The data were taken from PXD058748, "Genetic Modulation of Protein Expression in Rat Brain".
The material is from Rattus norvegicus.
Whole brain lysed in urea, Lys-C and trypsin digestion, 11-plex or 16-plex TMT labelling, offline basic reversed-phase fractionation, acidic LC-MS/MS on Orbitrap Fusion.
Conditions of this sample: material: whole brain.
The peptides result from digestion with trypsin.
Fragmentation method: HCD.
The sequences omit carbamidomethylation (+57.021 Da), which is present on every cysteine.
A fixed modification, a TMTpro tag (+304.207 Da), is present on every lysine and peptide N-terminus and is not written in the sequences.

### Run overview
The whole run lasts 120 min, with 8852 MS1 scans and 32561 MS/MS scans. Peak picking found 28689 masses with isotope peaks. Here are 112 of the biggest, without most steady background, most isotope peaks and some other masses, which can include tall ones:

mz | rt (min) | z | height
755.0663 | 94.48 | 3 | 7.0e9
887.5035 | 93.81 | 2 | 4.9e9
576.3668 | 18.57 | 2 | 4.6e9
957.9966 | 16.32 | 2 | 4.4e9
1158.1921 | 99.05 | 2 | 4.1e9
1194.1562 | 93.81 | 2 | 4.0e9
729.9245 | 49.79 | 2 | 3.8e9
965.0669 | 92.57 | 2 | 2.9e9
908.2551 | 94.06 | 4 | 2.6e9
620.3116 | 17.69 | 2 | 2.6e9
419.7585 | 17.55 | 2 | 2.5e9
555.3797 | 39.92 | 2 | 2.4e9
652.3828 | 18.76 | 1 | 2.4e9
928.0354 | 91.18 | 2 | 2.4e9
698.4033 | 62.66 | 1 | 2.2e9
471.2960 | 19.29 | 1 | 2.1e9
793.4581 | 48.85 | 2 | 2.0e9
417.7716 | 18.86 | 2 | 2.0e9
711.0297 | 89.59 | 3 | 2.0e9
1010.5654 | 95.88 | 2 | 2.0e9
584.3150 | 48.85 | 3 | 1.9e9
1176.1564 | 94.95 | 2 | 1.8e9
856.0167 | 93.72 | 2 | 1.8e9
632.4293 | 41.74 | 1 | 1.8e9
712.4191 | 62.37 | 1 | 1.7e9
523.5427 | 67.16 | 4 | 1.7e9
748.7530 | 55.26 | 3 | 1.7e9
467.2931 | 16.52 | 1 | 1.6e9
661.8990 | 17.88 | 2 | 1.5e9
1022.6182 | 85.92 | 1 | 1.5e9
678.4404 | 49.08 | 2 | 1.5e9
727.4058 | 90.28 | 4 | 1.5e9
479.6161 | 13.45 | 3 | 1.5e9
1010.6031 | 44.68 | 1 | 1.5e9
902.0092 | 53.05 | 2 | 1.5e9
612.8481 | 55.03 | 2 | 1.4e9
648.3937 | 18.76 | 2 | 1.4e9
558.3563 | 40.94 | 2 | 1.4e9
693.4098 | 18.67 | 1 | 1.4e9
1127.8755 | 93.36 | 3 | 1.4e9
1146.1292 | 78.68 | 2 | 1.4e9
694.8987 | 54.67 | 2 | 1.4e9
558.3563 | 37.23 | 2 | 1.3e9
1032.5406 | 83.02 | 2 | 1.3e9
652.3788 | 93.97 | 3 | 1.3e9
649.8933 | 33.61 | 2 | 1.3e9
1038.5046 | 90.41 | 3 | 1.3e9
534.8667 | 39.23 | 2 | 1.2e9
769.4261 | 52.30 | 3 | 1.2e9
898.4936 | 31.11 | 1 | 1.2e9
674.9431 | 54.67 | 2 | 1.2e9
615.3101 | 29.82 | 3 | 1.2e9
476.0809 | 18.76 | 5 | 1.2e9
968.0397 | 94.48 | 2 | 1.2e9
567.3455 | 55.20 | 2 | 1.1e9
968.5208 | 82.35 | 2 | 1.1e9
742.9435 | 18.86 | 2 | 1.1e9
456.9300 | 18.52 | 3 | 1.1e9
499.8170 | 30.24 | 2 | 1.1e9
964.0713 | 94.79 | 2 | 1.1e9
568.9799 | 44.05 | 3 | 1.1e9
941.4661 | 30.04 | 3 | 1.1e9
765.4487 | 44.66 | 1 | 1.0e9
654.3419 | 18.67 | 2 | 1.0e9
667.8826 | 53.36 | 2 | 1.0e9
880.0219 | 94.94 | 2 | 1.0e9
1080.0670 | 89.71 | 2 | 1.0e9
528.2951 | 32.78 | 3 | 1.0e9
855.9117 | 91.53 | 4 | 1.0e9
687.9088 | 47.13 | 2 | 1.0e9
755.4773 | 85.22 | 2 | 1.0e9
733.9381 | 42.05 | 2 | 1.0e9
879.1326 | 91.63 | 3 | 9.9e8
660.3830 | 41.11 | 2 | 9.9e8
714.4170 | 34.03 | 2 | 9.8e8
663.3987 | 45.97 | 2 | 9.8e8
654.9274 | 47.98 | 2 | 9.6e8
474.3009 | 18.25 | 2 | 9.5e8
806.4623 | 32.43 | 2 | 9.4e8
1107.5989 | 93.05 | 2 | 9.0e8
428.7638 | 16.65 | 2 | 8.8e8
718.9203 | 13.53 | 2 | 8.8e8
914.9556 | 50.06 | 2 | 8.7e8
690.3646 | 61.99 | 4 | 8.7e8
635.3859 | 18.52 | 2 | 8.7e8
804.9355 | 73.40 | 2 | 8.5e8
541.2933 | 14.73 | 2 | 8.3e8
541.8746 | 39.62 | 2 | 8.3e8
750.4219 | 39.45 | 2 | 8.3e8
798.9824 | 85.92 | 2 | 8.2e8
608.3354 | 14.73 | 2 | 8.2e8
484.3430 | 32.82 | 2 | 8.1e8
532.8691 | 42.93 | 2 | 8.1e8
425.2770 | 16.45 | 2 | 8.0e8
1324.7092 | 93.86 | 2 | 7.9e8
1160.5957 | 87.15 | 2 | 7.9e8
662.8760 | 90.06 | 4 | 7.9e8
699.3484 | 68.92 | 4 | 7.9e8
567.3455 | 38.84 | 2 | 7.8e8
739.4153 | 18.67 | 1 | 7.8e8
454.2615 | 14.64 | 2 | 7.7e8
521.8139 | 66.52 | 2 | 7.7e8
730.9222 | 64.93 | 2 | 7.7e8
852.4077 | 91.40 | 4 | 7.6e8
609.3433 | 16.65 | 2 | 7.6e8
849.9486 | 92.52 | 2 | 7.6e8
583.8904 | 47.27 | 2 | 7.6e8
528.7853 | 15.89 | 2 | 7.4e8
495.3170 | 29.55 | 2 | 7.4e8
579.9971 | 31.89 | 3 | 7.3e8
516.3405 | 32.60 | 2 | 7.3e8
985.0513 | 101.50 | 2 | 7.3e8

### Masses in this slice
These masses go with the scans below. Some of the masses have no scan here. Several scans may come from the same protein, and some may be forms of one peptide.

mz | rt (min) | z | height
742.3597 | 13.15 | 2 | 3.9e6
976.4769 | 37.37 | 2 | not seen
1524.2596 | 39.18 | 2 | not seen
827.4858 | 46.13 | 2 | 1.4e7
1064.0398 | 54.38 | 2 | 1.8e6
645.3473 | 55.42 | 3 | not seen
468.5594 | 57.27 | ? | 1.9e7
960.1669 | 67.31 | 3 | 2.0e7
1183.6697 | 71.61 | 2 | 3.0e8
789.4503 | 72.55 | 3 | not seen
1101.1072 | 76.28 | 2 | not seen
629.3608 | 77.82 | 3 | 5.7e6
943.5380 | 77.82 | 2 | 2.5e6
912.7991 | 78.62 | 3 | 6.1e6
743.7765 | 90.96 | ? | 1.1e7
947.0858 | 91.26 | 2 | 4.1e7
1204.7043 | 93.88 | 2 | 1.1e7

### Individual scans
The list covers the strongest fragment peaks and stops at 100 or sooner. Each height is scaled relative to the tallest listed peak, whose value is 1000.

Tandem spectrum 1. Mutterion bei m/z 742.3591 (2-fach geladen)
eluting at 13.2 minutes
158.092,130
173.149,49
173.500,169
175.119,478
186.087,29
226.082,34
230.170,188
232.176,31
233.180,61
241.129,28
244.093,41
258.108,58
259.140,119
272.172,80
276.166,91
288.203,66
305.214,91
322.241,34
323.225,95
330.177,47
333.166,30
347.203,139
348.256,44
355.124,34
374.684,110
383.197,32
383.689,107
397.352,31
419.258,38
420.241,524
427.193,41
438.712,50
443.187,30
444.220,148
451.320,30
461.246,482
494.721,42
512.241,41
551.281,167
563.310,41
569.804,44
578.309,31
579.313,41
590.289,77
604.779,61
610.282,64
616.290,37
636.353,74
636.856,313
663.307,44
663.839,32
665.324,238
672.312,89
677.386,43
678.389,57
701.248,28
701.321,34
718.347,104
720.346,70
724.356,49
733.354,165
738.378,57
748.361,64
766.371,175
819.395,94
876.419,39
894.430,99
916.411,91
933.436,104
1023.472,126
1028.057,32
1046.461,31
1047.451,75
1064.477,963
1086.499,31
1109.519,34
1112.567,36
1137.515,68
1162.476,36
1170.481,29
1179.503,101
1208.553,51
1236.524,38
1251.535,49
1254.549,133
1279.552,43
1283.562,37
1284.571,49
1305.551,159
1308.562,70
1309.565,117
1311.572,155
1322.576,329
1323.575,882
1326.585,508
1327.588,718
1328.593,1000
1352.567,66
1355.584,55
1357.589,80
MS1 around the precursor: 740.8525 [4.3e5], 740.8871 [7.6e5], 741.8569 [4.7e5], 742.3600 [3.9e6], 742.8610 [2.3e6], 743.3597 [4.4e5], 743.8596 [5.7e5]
Interpretation: DMNTQENATR (confident, 99%)
Fragment matches:
175.119  y1
276.166  y2
347.203  y3
461.246  y4
590.289  y5
718.347  y6
819.395  y7
933.436  y8
1064.477  y9
420.241  b1
551.281  b2
665.324  b3
766.371  b4
894.430  b5
1023.472  b6
1137.515  b7
1208.553  b8
158.092  y1-NH3
259.140  y2-NH3
330.177  y3-NH3
444.220  y4-NH3
701.321  y6-NH3
916.411  y8-NH3
1046.461  y9-H2O
1047.451  y9-NH3
748.361  b4-H2O
876.419  b5-H2O
738.378  a4
1109.519  a7
733.354  precursor-H2O 2+
443.187  int. QENA
305.214  whole tag

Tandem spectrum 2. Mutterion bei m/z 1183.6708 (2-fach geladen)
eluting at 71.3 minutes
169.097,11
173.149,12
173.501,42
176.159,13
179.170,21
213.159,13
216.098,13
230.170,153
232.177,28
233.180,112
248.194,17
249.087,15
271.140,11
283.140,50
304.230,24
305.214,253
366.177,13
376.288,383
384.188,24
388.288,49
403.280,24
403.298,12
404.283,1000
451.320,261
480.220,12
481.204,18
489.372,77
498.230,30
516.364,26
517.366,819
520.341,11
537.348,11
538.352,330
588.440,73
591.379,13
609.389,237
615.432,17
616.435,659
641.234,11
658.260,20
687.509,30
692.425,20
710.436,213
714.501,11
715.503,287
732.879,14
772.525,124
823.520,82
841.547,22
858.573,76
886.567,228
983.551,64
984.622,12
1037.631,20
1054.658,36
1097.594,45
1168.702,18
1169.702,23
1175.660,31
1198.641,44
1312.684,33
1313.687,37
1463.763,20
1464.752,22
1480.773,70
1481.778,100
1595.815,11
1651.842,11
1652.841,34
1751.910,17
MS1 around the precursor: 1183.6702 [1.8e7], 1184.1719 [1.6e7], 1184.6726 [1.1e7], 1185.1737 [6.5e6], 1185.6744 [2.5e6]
Interpretation: VIVVGNPANTNCLTASK (confident, 99%)
Fragment matches:
451.320  y1
538.352  y2
609.389  y3
710.436  y4
823.520  y5
983.551  y6
1097.594  y7
1198.641  y8
1312.684  y9
1480.773  y11
1651.842  y13
404.283  b1
517.366  b2
616.435  b3
715.503  b4
772.525  b5
886.567  b6
1054.658  b8
1168.702  b9
520.341  y2-H2O
591.379  y3-H2O
692.425  y4-H2O
1037.631  b8-NH3
376.288  a1
489.372  a2
588.440  a3
687.509  a4
858.573  a6
169.097  int. PA
213.159  int. IV
216.098  int. NT
271.140  int. VGN
283.140  int. NPA
384.188  int. PANT
498.230  int. PANTN
658.260  int. PANTNC
305.214  whole tag
1169.702  b9 isotope
1313.687  y9 isotope
1481.778  y11 isotope

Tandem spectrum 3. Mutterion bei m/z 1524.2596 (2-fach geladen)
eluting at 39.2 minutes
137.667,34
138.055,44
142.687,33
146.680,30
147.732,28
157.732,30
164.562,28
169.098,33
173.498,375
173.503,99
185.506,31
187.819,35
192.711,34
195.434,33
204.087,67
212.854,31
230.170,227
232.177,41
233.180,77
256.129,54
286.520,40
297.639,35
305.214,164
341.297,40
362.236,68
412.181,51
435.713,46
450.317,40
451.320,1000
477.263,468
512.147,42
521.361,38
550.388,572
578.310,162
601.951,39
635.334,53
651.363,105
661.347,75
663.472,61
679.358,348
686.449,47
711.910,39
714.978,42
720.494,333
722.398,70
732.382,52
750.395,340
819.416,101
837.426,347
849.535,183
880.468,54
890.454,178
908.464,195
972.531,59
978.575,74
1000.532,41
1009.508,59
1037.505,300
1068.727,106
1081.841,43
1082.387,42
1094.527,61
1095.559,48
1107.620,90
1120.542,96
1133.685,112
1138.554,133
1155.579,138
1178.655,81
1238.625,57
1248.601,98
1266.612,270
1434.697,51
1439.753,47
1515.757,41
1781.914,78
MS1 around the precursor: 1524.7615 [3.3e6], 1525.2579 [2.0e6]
Interpretation: GDTTASAETQPASSSSSAEEEGIVK (confident, 99%)
Fragment matches:
451.320  y1
550.388  y2
663.472  y3
720.494  y4
849.535  y5
978.575  y6
1107.620  y7
1178.655  y8
1439.753  y11
1781.914  y15
362.236  b1
477.263  b2
578.310  b3
679.358  b4
750.395  b5
837.426  b6
908.464  b7
1037.505  b8
1138.554  b9
1266.612  b10
1434.697  b12
661.347  b4-H2O
732.382  b5-H2O
819.416  b6-H2O
890.454  b7-H2O
1120.542  b9-H2O
1248.601  b10-H2O
651.363  a4
722.398  a5
880.468  a7
1009.508  a8
1238.625  a10
1515.757  precursor-NH3 2+
169.098  int. PA
256.129  int. PAS
305.214  whole tag

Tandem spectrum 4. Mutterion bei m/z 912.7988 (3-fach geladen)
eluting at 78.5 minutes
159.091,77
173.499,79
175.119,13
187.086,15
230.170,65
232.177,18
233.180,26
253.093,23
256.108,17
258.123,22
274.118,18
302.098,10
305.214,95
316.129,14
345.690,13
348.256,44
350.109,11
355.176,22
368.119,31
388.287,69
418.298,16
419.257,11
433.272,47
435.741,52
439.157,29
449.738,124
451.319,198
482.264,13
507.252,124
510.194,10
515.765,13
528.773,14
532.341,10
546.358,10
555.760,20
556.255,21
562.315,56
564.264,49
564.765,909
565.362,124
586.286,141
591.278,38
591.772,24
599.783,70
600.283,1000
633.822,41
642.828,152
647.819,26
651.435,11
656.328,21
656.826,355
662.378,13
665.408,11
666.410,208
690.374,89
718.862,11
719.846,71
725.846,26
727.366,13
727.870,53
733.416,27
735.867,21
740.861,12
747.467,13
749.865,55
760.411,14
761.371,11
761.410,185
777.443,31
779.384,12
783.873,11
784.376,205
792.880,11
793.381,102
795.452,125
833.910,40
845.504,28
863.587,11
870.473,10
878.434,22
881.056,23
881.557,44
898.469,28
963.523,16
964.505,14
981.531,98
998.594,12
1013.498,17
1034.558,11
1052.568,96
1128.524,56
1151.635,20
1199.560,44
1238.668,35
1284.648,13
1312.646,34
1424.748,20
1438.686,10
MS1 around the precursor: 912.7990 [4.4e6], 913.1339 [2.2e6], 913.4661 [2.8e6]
Interpretation: QEQAHDDAIWSVAWETNK (confident, 99%)
Fragment matches:
451.319  y1
565.362  y2
666.410  y3
795.452  y4
981.531  y5
1052.568  y6
1151.635  y7
1238.668  y8
1424.748  y9
433.272  b1
562.315  b2
690.374  b3
761.410  b4
898.469  b5
449.738  b5 2+
1013.498  b6
507.252  b6 2+
1128.524  b7
564.765  b7 2+
1199.560  b8
600.283  b8 2+
1312.646  b9
656.826  b9 2+
749.865  b10 2+
793.381  b11 2+
878.434  b13 2+
777.443  y4-H2O
963.523  y5-H2O
964.505  y5-NH3
482.264  y5-H2O 2+
1034.558  y6-H2O
760.411  y10-H2O 2+
555.760  b7-H2O 2+
556.255  b7-NH3 2+
591.278  b8-H2O 2+
591.772  b8-NH3 2+
647.819  b9-H2O 2+
740.861  b10-H2O 2+
784.376  b11-H2O 2+
833.910  b12-H2O 2+
662.378  a3
733.416  a4
870.473  a5
1284.648  a9
253.093  int. HD
256.108  int. WS-H2O
258.123  int. AW
274.118  int. WS
302.098  int. DDA
316.129  int. WE
368.119  int. HDD
439.157  int. AHDD
159.091  immonium W
305.214  whole tag

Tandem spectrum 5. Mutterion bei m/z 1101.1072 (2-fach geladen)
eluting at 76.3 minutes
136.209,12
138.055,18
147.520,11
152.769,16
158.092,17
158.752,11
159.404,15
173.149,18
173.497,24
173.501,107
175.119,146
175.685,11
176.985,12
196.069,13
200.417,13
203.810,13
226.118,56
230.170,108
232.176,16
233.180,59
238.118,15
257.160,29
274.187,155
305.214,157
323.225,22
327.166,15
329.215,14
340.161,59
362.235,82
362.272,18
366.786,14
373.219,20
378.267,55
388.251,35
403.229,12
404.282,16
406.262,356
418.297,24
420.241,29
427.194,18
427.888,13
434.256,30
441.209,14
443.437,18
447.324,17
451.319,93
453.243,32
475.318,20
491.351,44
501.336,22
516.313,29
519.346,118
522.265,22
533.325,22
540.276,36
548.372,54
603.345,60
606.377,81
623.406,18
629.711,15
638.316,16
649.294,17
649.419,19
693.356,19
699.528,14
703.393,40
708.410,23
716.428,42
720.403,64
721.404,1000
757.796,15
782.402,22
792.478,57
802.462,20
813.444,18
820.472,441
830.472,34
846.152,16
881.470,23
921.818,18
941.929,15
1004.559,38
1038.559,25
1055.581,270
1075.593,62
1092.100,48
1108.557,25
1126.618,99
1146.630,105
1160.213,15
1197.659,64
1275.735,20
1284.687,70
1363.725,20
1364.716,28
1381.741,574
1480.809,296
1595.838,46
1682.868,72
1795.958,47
Interpretation: TLSDVPSAAPQNLSLEVR (confident, 99%)
Fragment matches:
175.119  y1
274.187  y2
403.229  y3
516.313  y4
603.345  y5
716.428  y6
830.472  y7
1055.581  y9
1126.618  y10
1197.659  y11
1284.687  y12
1381.741  y13
1480.809  y14
1595.838  y15
1682.868  y16
1795.958  y17
406.262  b1
519.346  b2
606.377  b3
721.404  b4
820.472  b5
1004.559  b7
1075.593  b8
1146.630  b9
158.092  y1-NH3
257.160  y2-NH3
813.444  y7-NH3
1038.559  y9-NH3
1363.725  y13-H2O
1364.716  y13-NH3
501.336  b2-H2O
703.393  b4-H2O
802.462  b5-H2O
378.267  a1
491.351  a2
792.478  a5
1092.100  precursor-H2O 2+
226.118  int. PQ
327.166  int. PSAA
340.161  int. PQN
453.243  int. PQNL
540.276  int. PQNLS
305.214  whole tag

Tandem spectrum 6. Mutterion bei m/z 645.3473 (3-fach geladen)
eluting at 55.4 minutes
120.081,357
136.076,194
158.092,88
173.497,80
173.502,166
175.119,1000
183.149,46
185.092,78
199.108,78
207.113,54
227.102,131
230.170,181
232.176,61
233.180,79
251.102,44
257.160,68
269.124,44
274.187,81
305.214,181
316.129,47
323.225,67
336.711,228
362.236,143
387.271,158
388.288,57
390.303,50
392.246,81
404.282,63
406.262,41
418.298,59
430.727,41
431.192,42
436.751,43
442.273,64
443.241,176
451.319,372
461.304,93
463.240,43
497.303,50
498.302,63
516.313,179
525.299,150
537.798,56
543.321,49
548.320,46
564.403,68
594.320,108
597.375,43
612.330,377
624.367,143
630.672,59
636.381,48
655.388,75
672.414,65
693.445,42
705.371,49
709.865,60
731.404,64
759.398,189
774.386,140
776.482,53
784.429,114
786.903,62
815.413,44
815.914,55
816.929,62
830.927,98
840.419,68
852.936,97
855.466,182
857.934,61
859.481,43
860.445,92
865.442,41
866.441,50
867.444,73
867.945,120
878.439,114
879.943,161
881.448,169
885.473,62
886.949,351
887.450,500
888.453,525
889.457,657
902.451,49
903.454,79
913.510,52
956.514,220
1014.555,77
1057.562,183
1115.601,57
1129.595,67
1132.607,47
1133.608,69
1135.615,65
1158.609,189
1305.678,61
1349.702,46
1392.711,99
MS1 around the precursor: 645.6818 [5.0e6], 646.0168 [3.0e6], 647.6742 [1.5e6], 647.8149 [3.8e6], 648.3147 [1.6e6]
Interpretation: GYSFTTTAEREIVR (confident, 99%)
Fragment matches:
175.119  y1
274.187  y2
387.271  y3
516.313  y4
672.414  y5
336.711  y5 2+
436.751  y7 2+
537.798  y9 2+
705.371  y12 2+
786.903  y13 2+
362.236  b1
525.299  b2
612.330  b3
759.398  b4
860.445  b5
709.865  b10 2+
774.386  b11 2+
830.927  b12 2+
158.092  y1-NH3
257.160  y2-NH3
498.302  y4-H2O
655.388  y5-NH3
784.429  y6-NH3
855.466  y7-NH3
956.514  y8-NH3
1057.562  y9-NH3
1158.609  y10-NH3
1305.678  y11-NH3
1392.711  y12-NH3
594.320  b3-H2O
497.303  a2
731.404  a4
251.102  int. YS
120.081  immonium F
136.076  immonium Y
305.214  whole tag

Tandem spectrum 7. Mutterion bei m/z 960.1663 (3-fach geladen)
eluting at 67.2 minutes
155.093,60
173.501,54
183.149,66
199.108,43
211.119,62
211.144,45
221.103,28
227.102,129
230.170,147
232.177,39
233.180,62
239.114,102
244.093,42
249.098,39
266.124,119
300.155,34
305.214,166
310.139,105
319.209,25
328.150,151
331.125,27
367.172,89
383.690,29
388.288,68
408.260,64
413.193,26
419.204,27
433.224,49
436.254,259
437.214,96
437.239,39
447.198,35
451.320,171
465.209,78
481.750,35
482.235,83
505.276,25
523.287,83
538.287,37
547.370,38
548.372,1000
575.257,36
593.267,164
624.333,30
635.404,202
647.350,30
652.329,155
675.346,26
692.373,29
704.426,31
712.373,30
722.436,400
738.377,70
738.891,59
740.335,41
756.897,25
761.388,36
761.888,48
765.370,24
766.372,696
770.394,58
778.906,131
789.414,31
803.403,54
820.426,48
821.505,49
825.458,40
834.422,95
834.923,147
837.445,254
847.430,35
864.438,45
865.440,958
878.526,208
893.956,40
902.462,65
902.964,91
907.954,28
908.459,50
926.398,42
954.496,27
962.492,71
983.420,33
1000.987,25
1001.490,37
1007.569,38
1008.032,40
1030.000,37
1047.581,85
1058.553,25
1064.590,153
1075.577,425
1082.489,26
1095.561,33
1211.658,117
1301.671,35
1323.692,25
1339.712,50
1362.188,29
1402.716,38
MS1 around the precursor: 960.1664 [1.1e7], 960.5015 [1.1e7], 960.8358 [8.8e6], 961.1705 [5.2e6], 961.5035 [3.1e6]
Interpretation: MSENVPLPETHQFGEGVSSPK (confident, 99%)
Fragment matches:
451.320  y1
548.372  y2
635.404  y3
722.436  y4
821.505  y5
878.526  y6
1007.569  y7
1064.590  y8
1211.658  y9
1339.712  y10
738.891  y11 2+
789.414  y12 2+
902.462  y14 2+
436.254  b1
523.287  b2
652.329  b3
766.372  b4
865.440  b5
962.492  b6
1075.577  b7
1301.671  b9
1402.716  b10
770.394  b11 2+
834.422  b12 2+
907.954  b13 2+
1000.987  b15 2+
704.426  y4-H2O
893.956  y14-NH3 2+
505.276  b2-H2O
847.430  b5-H2O
1058.553  b7-NH3
761.388  b11-H2O 2+
408.260  a1
624.333  a3
738.377  a4
837.445  a5
1047.581  a7
954.496  precursor-NH3 3+
183.149  int. PL-CO
199.108  int. PE-CO
211.119  int. TH-CO
211.144  int. PL
221.103  int. TH-H2O
227.102  int. PE
239.114  int. TH
244.093  int. EN
266.124  int. HQ
310.139  int. PET-H2O
328.150  int. PET
331.125  int. SEN
367.172  int. THQ
413.193  int. HQF
437.239  int. PLPE
465.209  int. PETH
538.287  int. PLPET
593.267  int. PETHQ
675.346  int. PLPETH
740.335  int. PETHQF
305.214  whole tag
761.888  b11-H2O 2+ isotope
834.923  b12 2+ isotope
902.964  y14 2+ isotope
908.459  b13 2+ isotope
1001.490  b15 2+ isotope

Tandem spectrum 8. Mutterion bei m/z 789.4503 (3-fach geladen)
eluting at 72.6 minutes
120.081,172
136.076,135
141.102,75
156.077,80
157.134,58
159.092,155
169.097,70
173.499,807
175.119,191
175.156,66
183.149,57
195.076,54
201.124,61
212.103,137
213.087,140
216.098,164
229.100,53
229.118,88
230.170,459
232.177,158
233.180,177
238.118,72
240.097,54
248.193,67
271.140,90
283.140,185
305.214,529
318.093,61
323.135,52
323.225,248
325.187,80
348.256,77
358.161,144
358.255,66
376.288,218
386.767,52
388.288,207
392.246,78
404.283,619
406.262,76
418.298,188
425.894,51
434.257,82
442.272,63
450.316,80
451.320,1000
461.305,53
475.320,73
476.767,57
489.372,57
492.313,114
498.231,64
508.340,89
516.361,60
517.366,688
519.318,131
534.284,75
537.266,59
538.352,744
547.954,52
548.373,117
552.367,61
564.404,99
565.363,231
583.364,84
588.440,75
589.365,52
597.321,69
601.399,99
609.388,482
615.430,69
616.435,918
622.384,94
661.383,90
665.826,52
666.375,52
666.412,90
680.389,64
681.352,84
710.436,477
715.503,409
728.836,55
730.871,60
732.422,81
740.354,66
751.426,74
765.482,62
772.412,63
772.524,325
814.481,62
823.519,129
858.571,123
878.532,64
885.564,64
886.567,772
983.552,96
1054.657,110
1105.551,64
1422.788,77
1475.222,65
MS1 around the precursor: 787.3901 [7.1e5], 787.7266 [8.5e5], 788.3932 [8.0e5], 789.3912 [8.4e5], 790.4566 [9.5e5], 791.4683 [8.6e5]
Same neutral mass as scan 2, in a different charge state. The peaks in common include scan 2's b6, b8, y1, y2, y3, y4, y5 and y6.
Interpretation: VIVVGNPANTNCLTASK (confident, 99%)
Fragment matches:
451.320  y1
538.352  y2
609.388  y3
710.436  y4
823.519  y5
983.552  y6
404.283  b1
517.366  b2
616.435  b3
715.503  b4
772.524  b5
886.567  b6
1054.657  b8
376.288  a1
489.372  a2
588.440  a3
858.571  a6
141.102  int. PA-CO
169.097  int. PA
212.103  int. NP
216.098  int. NT
271.140  int. VGN
283.140  int. NPA
498.231  int. PANTN
305.214  whole tag

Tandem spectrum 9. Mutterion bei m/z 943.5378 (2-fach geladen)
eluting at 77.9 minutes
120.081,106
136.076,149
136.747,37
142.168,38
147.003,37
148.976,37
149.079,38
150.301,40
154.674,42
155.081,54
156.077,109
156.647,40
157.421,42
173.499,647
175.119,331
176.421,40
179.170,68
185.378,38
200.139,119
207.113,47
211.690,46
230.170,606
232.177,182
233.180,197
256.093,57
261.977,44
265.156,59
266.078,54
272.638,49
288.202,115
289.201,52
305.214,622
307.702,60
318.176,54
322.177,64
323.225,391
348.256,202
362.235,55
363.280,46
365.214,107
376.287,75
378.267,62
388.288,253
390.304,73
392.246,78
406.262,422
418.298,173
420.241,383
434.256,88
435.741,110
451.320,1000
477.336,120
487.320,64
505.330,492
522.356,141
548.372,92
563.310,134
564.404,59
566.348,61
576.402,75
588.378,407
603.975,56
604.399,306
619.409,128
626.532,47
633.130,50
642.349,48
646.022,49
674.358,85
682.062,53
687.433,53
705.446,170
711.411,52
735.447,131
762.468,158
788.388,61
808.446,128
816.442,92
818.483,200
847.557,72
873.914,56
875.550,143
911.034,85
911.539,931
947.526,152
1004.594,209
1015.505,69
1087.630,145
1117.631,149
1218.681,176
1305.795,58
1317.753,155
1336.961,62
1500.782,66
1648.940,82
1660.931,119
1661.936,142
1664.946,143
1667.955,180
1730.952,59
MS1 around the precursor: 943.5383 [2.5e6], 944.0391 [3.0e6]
Interpretation: TVVTGIEM[Oxidation]FHK (confident, 99%)
Fragment matches:
451.320  y1
588.378  y2
735.447  y3
406.262  b1
505.330  b2
604.399  b3
705.446  b4
762.468  b5
875.550  b6
1004.594  b7
818.483  y4-CH4SO
947.526  y5-CH4SO
1117.631  y7-CH4SO
1218.681  y8-CH4SO
1317.753  y9-CH4SO
487.320  b2-H2O
687.433  b4-H2O
1087.630  b8-CH4SO
378.267  a1
477.336  a2
576.402  a3
847.557  a6
911.539  precursor-CH4SO 2+
120.081  immonium F
305.214  whole tag

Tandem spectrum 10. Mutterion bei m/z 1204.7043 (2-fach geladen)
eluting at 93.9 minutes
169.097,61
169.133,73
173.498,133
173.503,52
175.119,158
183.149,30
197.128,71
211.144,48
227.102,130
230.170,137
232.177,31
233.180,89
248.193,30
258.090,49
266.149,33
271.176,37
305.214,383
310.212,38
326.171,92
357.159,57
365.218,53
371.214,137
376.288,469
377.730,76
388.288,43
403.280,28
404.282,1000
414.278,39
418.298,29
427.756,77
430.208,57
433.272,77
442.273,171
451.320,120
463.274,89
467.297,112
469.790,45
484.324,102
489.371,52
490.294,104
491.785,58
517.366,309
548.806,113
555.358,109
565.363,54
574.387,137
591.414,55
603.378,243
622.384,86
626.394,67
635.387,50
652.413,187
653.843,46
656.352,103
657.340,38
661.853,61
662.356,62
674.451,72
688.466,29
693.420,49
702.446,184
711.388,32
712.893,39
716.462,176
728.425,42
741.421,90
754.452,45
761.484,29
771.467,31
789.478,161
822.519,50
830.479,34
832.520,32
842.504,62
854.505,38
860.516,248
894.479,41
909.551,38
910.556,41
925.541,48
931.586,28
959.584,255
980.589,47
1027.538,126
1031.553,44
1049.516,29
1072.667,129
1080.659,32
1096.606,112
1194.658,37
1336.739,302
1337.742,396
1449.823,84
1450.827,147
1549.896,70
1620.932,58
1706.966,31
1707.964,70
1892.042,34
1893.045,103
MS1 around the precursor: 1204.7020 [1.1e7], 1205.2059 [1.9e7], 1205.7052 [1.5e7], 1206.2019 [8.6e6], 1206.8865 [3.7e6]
Interpretation: VIGQSAVLPCVASGLPAPVIR (confident, 99%)
Fragment matches:
175.119  y1
484.324  y4
555.358  y5
652.413  y6
822.519  y8
909.551  y9
980.589  y10
1336.739  y13
1449.823  y14
1706.966  y17
1892.042  y19
404.282  b1
517.366  b2
574.387  b3
702.446  b4
789.478  b5
860.516  b6
959.584  b7
1072.667  b8
271.176  y2-NH3
467.297  y4-NH3
635.387  y6-NH3
771.467  b5-H2O
842.504  b6-H2O
376.288  a1
489.371  a2
674.451  a4
761.484  a5
832.520  a6
931.586  a7
169.097  int. PA
169.133  int. PV-CO
183.149  int. LP-CO
197.128  int. PV
211.144  int. LP
258.090  int. PC
266.149  int. PAP
310.212  int. VLP
357.159  int. PCV
365.218  int. PAPV
305.214  whole tag
910.556  y9 isotope
1337.742  y13 isotope
1450.827  y14 isotope

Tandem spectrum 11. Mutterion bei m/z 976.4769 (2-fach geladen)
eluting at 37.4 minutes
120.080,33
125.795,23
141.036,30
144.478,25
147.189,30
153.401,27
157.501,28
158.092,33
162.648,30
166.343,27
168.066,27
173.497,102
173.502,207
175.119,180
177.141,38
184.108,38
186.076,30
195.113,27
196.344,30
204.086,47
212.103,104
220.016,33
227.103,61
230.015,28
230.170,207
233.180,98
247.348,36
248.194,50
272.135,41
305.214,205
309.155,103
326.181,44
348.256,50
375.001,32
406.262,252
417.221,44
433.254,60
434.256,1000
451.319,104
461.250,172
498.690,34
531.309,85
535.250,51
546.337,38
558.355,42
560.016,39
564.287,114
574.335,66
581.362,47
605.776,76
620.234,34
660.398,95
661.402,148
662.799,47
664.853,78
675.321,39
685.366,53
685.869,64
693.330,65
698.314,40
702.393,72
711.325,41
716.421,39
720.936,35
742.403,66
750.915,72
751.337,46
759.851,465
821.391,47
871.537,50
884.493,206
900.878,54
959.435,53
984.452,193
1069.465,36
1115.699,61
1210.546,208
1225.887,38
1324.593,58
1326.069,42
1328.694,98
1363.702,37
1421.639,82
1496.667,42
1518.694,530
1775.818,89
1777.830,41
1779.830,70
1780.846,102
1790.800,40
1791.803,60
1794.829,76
Interpretation: EPPNPEYQEFQNR (confident, 99%)
Fragment matches:
175.119  y1
417.221  y3
564.287  y4
693.330  y5
821.391  y6
984.452  y7
1210.546  y9
605.776  y9 2+
1324.593  y10
662.799  y10 2+
1421.639  y11
711.325  y11 2+
1518.694  y12
759.851  y12 2+
434.256  b1
531.309  b2
742.403  b4
1777.830  b12
158.092  y1-NH3
272.135  y2-NH3
675.321  y5-H2O
751.337  y12-NH3 2+
406.262  a1
184.108  int. PN-CO
195.113  int. PP
212.103  int. PN
227.103  int. PE
309.155  int. PPN
535.250  int. PPNPE
698.314  int. PPNPEY
120.080  immonium F
305.214  whole tag

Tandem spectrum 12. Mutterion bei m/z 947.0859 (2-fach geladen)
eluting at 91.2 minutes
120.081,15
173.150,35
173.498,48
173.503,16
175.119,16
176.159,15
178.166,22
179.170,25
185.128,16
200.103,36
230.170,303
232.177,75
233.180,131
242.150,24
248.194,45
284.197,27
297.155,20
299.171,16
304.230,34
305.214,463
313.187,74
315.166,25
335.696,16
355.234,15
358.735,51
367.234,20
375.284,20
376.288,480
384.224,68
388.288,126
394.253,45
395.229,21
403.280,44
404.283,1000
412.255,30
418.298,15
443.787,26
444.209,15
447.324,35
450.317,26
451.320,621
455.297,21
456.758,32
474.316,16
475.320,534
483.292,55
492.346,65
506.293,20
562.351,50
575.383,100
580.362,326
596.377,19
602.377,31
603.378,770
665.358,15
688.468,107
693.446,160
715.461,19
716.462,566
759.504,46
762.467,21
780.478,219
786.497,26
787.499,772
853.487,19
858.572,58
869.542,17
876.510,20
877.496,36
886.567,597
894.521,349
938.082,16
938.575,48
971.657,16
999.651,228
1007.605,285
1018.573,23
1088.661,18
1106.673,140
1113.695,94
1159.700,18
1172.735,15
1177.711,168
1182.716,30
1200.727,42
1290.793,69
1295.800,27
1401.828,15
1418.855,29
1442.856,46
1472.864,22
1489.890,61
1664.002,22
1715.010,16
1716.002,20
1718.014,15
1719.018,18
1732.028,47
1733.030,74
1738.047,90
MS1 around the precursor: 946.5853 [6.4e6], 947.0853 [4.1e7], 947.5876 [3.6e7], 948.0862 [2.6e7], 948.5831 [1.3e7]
Interpretation: VAQLAVINSLEK (confident, 99%)
Fragment matches:
451.320  y1
580.362  y2
693.446  y3
780.478  y4
894.521  y5
1007.605  y6
1106.673  y7
1177.711  y8
1290.793  y9
1418.855  y10
1489.890  y11
404.283  b1
475.320  b2
603.378  b3
716.462  b4
787.499  b5
886.567  b6
999.651  b7
1113.695  b8
1200.727  b9
1442.856  b11
562.351  y2-H2O
762.467  y4-H2O
876.510  y5-H2O
877.496  y5-NH3
1088.661  y7-H2O
1159.700  y8-H2O
1401.828  y10-NH3
1472.864  y11-NH3
869.542  b6-NH3
1182.716  b9-H2O
1295.800  b10-H2O
376.288  a1
447.324  a2
575.383  a3
688.468  a4
759.504  a5
858.572  a6
971.657  a7
1172.735  a9
938.082  precursor-H2O 2+
938.575  precursor-NH3 2+
185.128  int. LA
200.103  int. AQ
242.150  int. QL
284.197  int. LAV
297.155  int. INS-H2O
313.187  int. AQL
315.166  int. INS
384.224  int. AQLA
412.255  int. QLAV
444.209  int. NSLE
305.214  whole tag

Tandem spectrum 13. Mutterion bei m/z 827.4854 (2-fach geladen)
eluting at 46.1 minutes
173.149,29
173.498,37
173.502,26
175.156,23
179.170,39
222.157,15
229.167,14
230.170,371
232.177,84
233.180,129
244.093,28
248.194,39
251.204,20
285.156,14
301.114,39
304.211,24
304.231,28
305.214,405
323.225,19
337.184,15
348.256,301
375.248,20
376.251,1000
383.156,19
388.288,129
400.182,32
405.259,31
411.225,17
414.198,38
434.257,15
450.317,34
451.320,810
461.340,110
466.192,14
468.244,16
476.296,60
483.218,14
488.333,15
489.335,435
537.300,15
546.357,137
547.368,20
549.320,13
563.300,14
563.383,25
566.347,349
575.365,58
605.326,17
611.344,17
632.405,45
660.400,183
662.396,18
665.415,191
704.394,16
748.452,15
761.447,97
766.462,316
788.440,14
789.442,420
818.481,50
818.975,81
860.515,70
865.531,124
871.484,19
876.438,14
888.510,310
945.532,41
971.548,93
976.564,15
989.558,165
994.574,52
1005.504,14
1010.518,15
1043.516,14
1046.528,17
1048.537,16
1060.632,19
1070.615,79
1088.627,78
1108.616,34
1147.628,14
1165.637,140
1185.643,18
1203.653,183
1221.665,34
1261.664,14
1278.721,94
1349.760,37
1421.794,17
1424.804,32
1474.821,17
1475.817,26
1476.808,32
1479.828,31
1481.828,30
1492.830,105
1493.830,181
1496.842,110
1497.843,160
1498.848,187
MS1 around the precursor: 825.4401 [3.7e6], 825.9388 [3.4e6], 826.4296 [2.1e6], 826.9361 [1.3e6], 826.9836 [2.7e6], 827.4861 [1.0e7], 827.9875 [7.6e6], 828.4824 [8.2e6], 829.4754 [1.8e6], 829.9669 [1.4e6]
Interpretation: AIGNEVTVDK (confident, 99%)
Fragment matches:
451.320  y1
566.347  y2
665.415  y3
766.462  y4
865.531  y5
994.574  y6
1108.616  y7
1165.637  y8
1278.721  y9
376.251  b1
489.335  b2
546.357  b3
660.400  b4
789.442  b5
888.510  b6
989.558  b7
1088.627  b8
1203.653  b9
549.320  y2-NH3
748.452  y4-H2O
976.564  y6-H2O
1147.628  y8-H2O
871.484  b6-NH3
971.548  b7-H2O
1070.615  b8-H2O
1185.643  b9-H2O
348.256  a1
461.340  a2
632.405  a4
761.447  a5
860.515  a6
1060.632  a8
818.481  precursor-H2O 2+
818.975  precursor-NH3 2+
244.093  int. NE
285.156  int. IGN
301.114  int. GNE
400.182  int. GNEV
414.198  int. IGNE
305.214  whole tag

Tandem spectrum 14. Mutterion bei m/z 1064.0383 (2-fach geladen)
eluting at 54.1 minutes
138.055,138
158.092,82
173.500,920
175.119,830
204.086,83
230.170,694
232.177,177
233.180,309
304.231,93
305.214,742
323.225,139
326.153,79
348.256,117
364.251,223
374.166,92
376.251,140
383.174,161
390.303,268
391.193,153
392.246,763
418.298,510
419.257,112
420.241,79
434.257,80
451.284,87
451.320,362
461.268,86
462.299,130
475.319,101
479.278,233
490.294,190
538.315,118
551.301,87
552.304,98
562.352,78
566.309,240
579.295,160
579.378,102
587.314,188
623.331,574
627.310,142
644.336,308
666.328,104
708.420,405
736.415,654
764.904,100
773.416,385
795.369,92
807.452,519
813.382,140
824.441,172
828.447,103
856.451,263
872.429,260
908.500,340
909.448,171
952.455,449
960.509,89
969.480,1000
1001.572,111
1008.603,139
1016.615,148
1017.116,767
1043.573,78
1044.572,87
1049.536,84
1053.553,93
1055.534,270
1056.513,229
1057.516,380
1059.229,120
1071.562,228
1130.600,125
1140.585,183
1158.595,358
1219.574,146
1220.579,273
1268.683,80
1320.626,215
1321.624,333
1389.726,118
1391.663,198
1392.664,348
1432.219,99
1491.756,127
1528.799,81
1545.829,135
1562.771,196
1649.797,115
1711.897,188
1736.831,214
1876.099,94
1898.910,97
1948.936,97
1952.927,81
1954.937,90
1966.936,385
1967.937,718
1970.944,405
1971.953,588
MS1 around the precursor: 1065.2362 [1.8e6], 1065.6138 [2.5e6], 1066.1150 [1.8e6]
Interpretation: SSSGLATYSPPMGPVSER (confident, 99%)
Fragment matches:
175.119  y1
391.193  y3
587.314  y5
644.336  y6
872.429  y8
969.480  y9
1056.513  y10
1219.574  y11
1320.626  y12
1391.663  y13
392.246  b1
479.278  b2
566.309  b3
623.331  b4
736.415  b5
807.452  b6
908.500  b7
1071.562  b8
1158.595  b9
158.092  y1-NH3
374.166  y3-NH3
627.310  y6-NH3
952.455  y9-NH3
461.268  b2-H2O
1053.553  b8-H2O
1140.585  b9-H2O
364.251  a1
451.284  a2
538.315  a3
708.420  a5
1043.573  a8
1130.600  a9
1055.534  precursor-NH3 2+
326.153  int. PPM
383.174  int. PPMG
579.295  int. PPMGPV
305.214  whole tag
1044.572  a8 isotope
1321.624  y12 isotope

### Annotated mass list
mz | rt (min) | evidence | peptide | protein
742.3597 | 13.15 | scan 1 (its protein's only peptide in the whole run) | DMNTQENATR | Abcb6 (rests on one peptide)
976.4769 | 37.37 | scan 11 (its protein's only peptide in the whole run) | EPPNPEYQEFQNR | Npr2 (rests on one peptide)
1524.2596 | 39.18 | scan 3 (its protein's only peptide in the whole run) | GDTTASAETQPASSSSSAEEEGIVK | Rps6ka2 (rests on one peptide)
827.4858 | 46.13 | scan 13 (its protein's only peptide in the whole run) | AIGNEVTVDK | Cdc16 (rests on one peptide)
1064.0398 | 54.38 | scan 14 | SSSGLATYSPPMGPVSER | Nf1
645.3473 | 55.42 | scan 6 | GYSFTTTAEREIVR | Actg1 (or a close relative)
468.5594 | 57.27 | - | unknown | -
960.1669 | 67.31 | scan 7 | MSENVPLPETHQFGEGVSSPK | Vgf
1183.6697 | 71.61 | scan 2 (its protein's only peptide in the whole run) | VIVVGNPANTNCLTASK | Mdh1 (rests on one peptide)
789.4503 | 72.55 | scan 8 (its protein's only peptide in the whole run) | VIVVGNPANTNCLTASK | Mdh1 (rests on one peptide)
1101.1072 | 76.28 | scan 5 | TLSDVPSAAPQNLSLEVR | Neo1
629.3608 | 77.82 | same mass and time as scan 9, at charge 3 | TVVTGIEM[Oxidation]FHK | Tufm
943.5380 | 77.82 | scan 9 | TVVTGIEM[Oxidation]FHK | Tufm
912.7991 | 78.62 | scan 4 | QEQAHDDAIWSVAWETNK | Skic8
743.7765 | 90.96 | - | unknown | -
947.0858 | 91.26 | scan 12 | VAQLAVINSLEK | Nf1
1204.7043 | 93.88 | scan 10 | VIGQSAVLPCVASGLPAPVIR | Neo1

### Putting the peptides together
- Scans 5 and 10: 2 peptides of Neogenin (Neo1, P97603). These scans cover residues 230-250 and 597-614 of its 1377 residues.
- Scans 12 and 14: 2 peptides of Neurofibromin (Nf1, P97526). These scans cover residues 207-218 and 858-875 of its 2820 residues.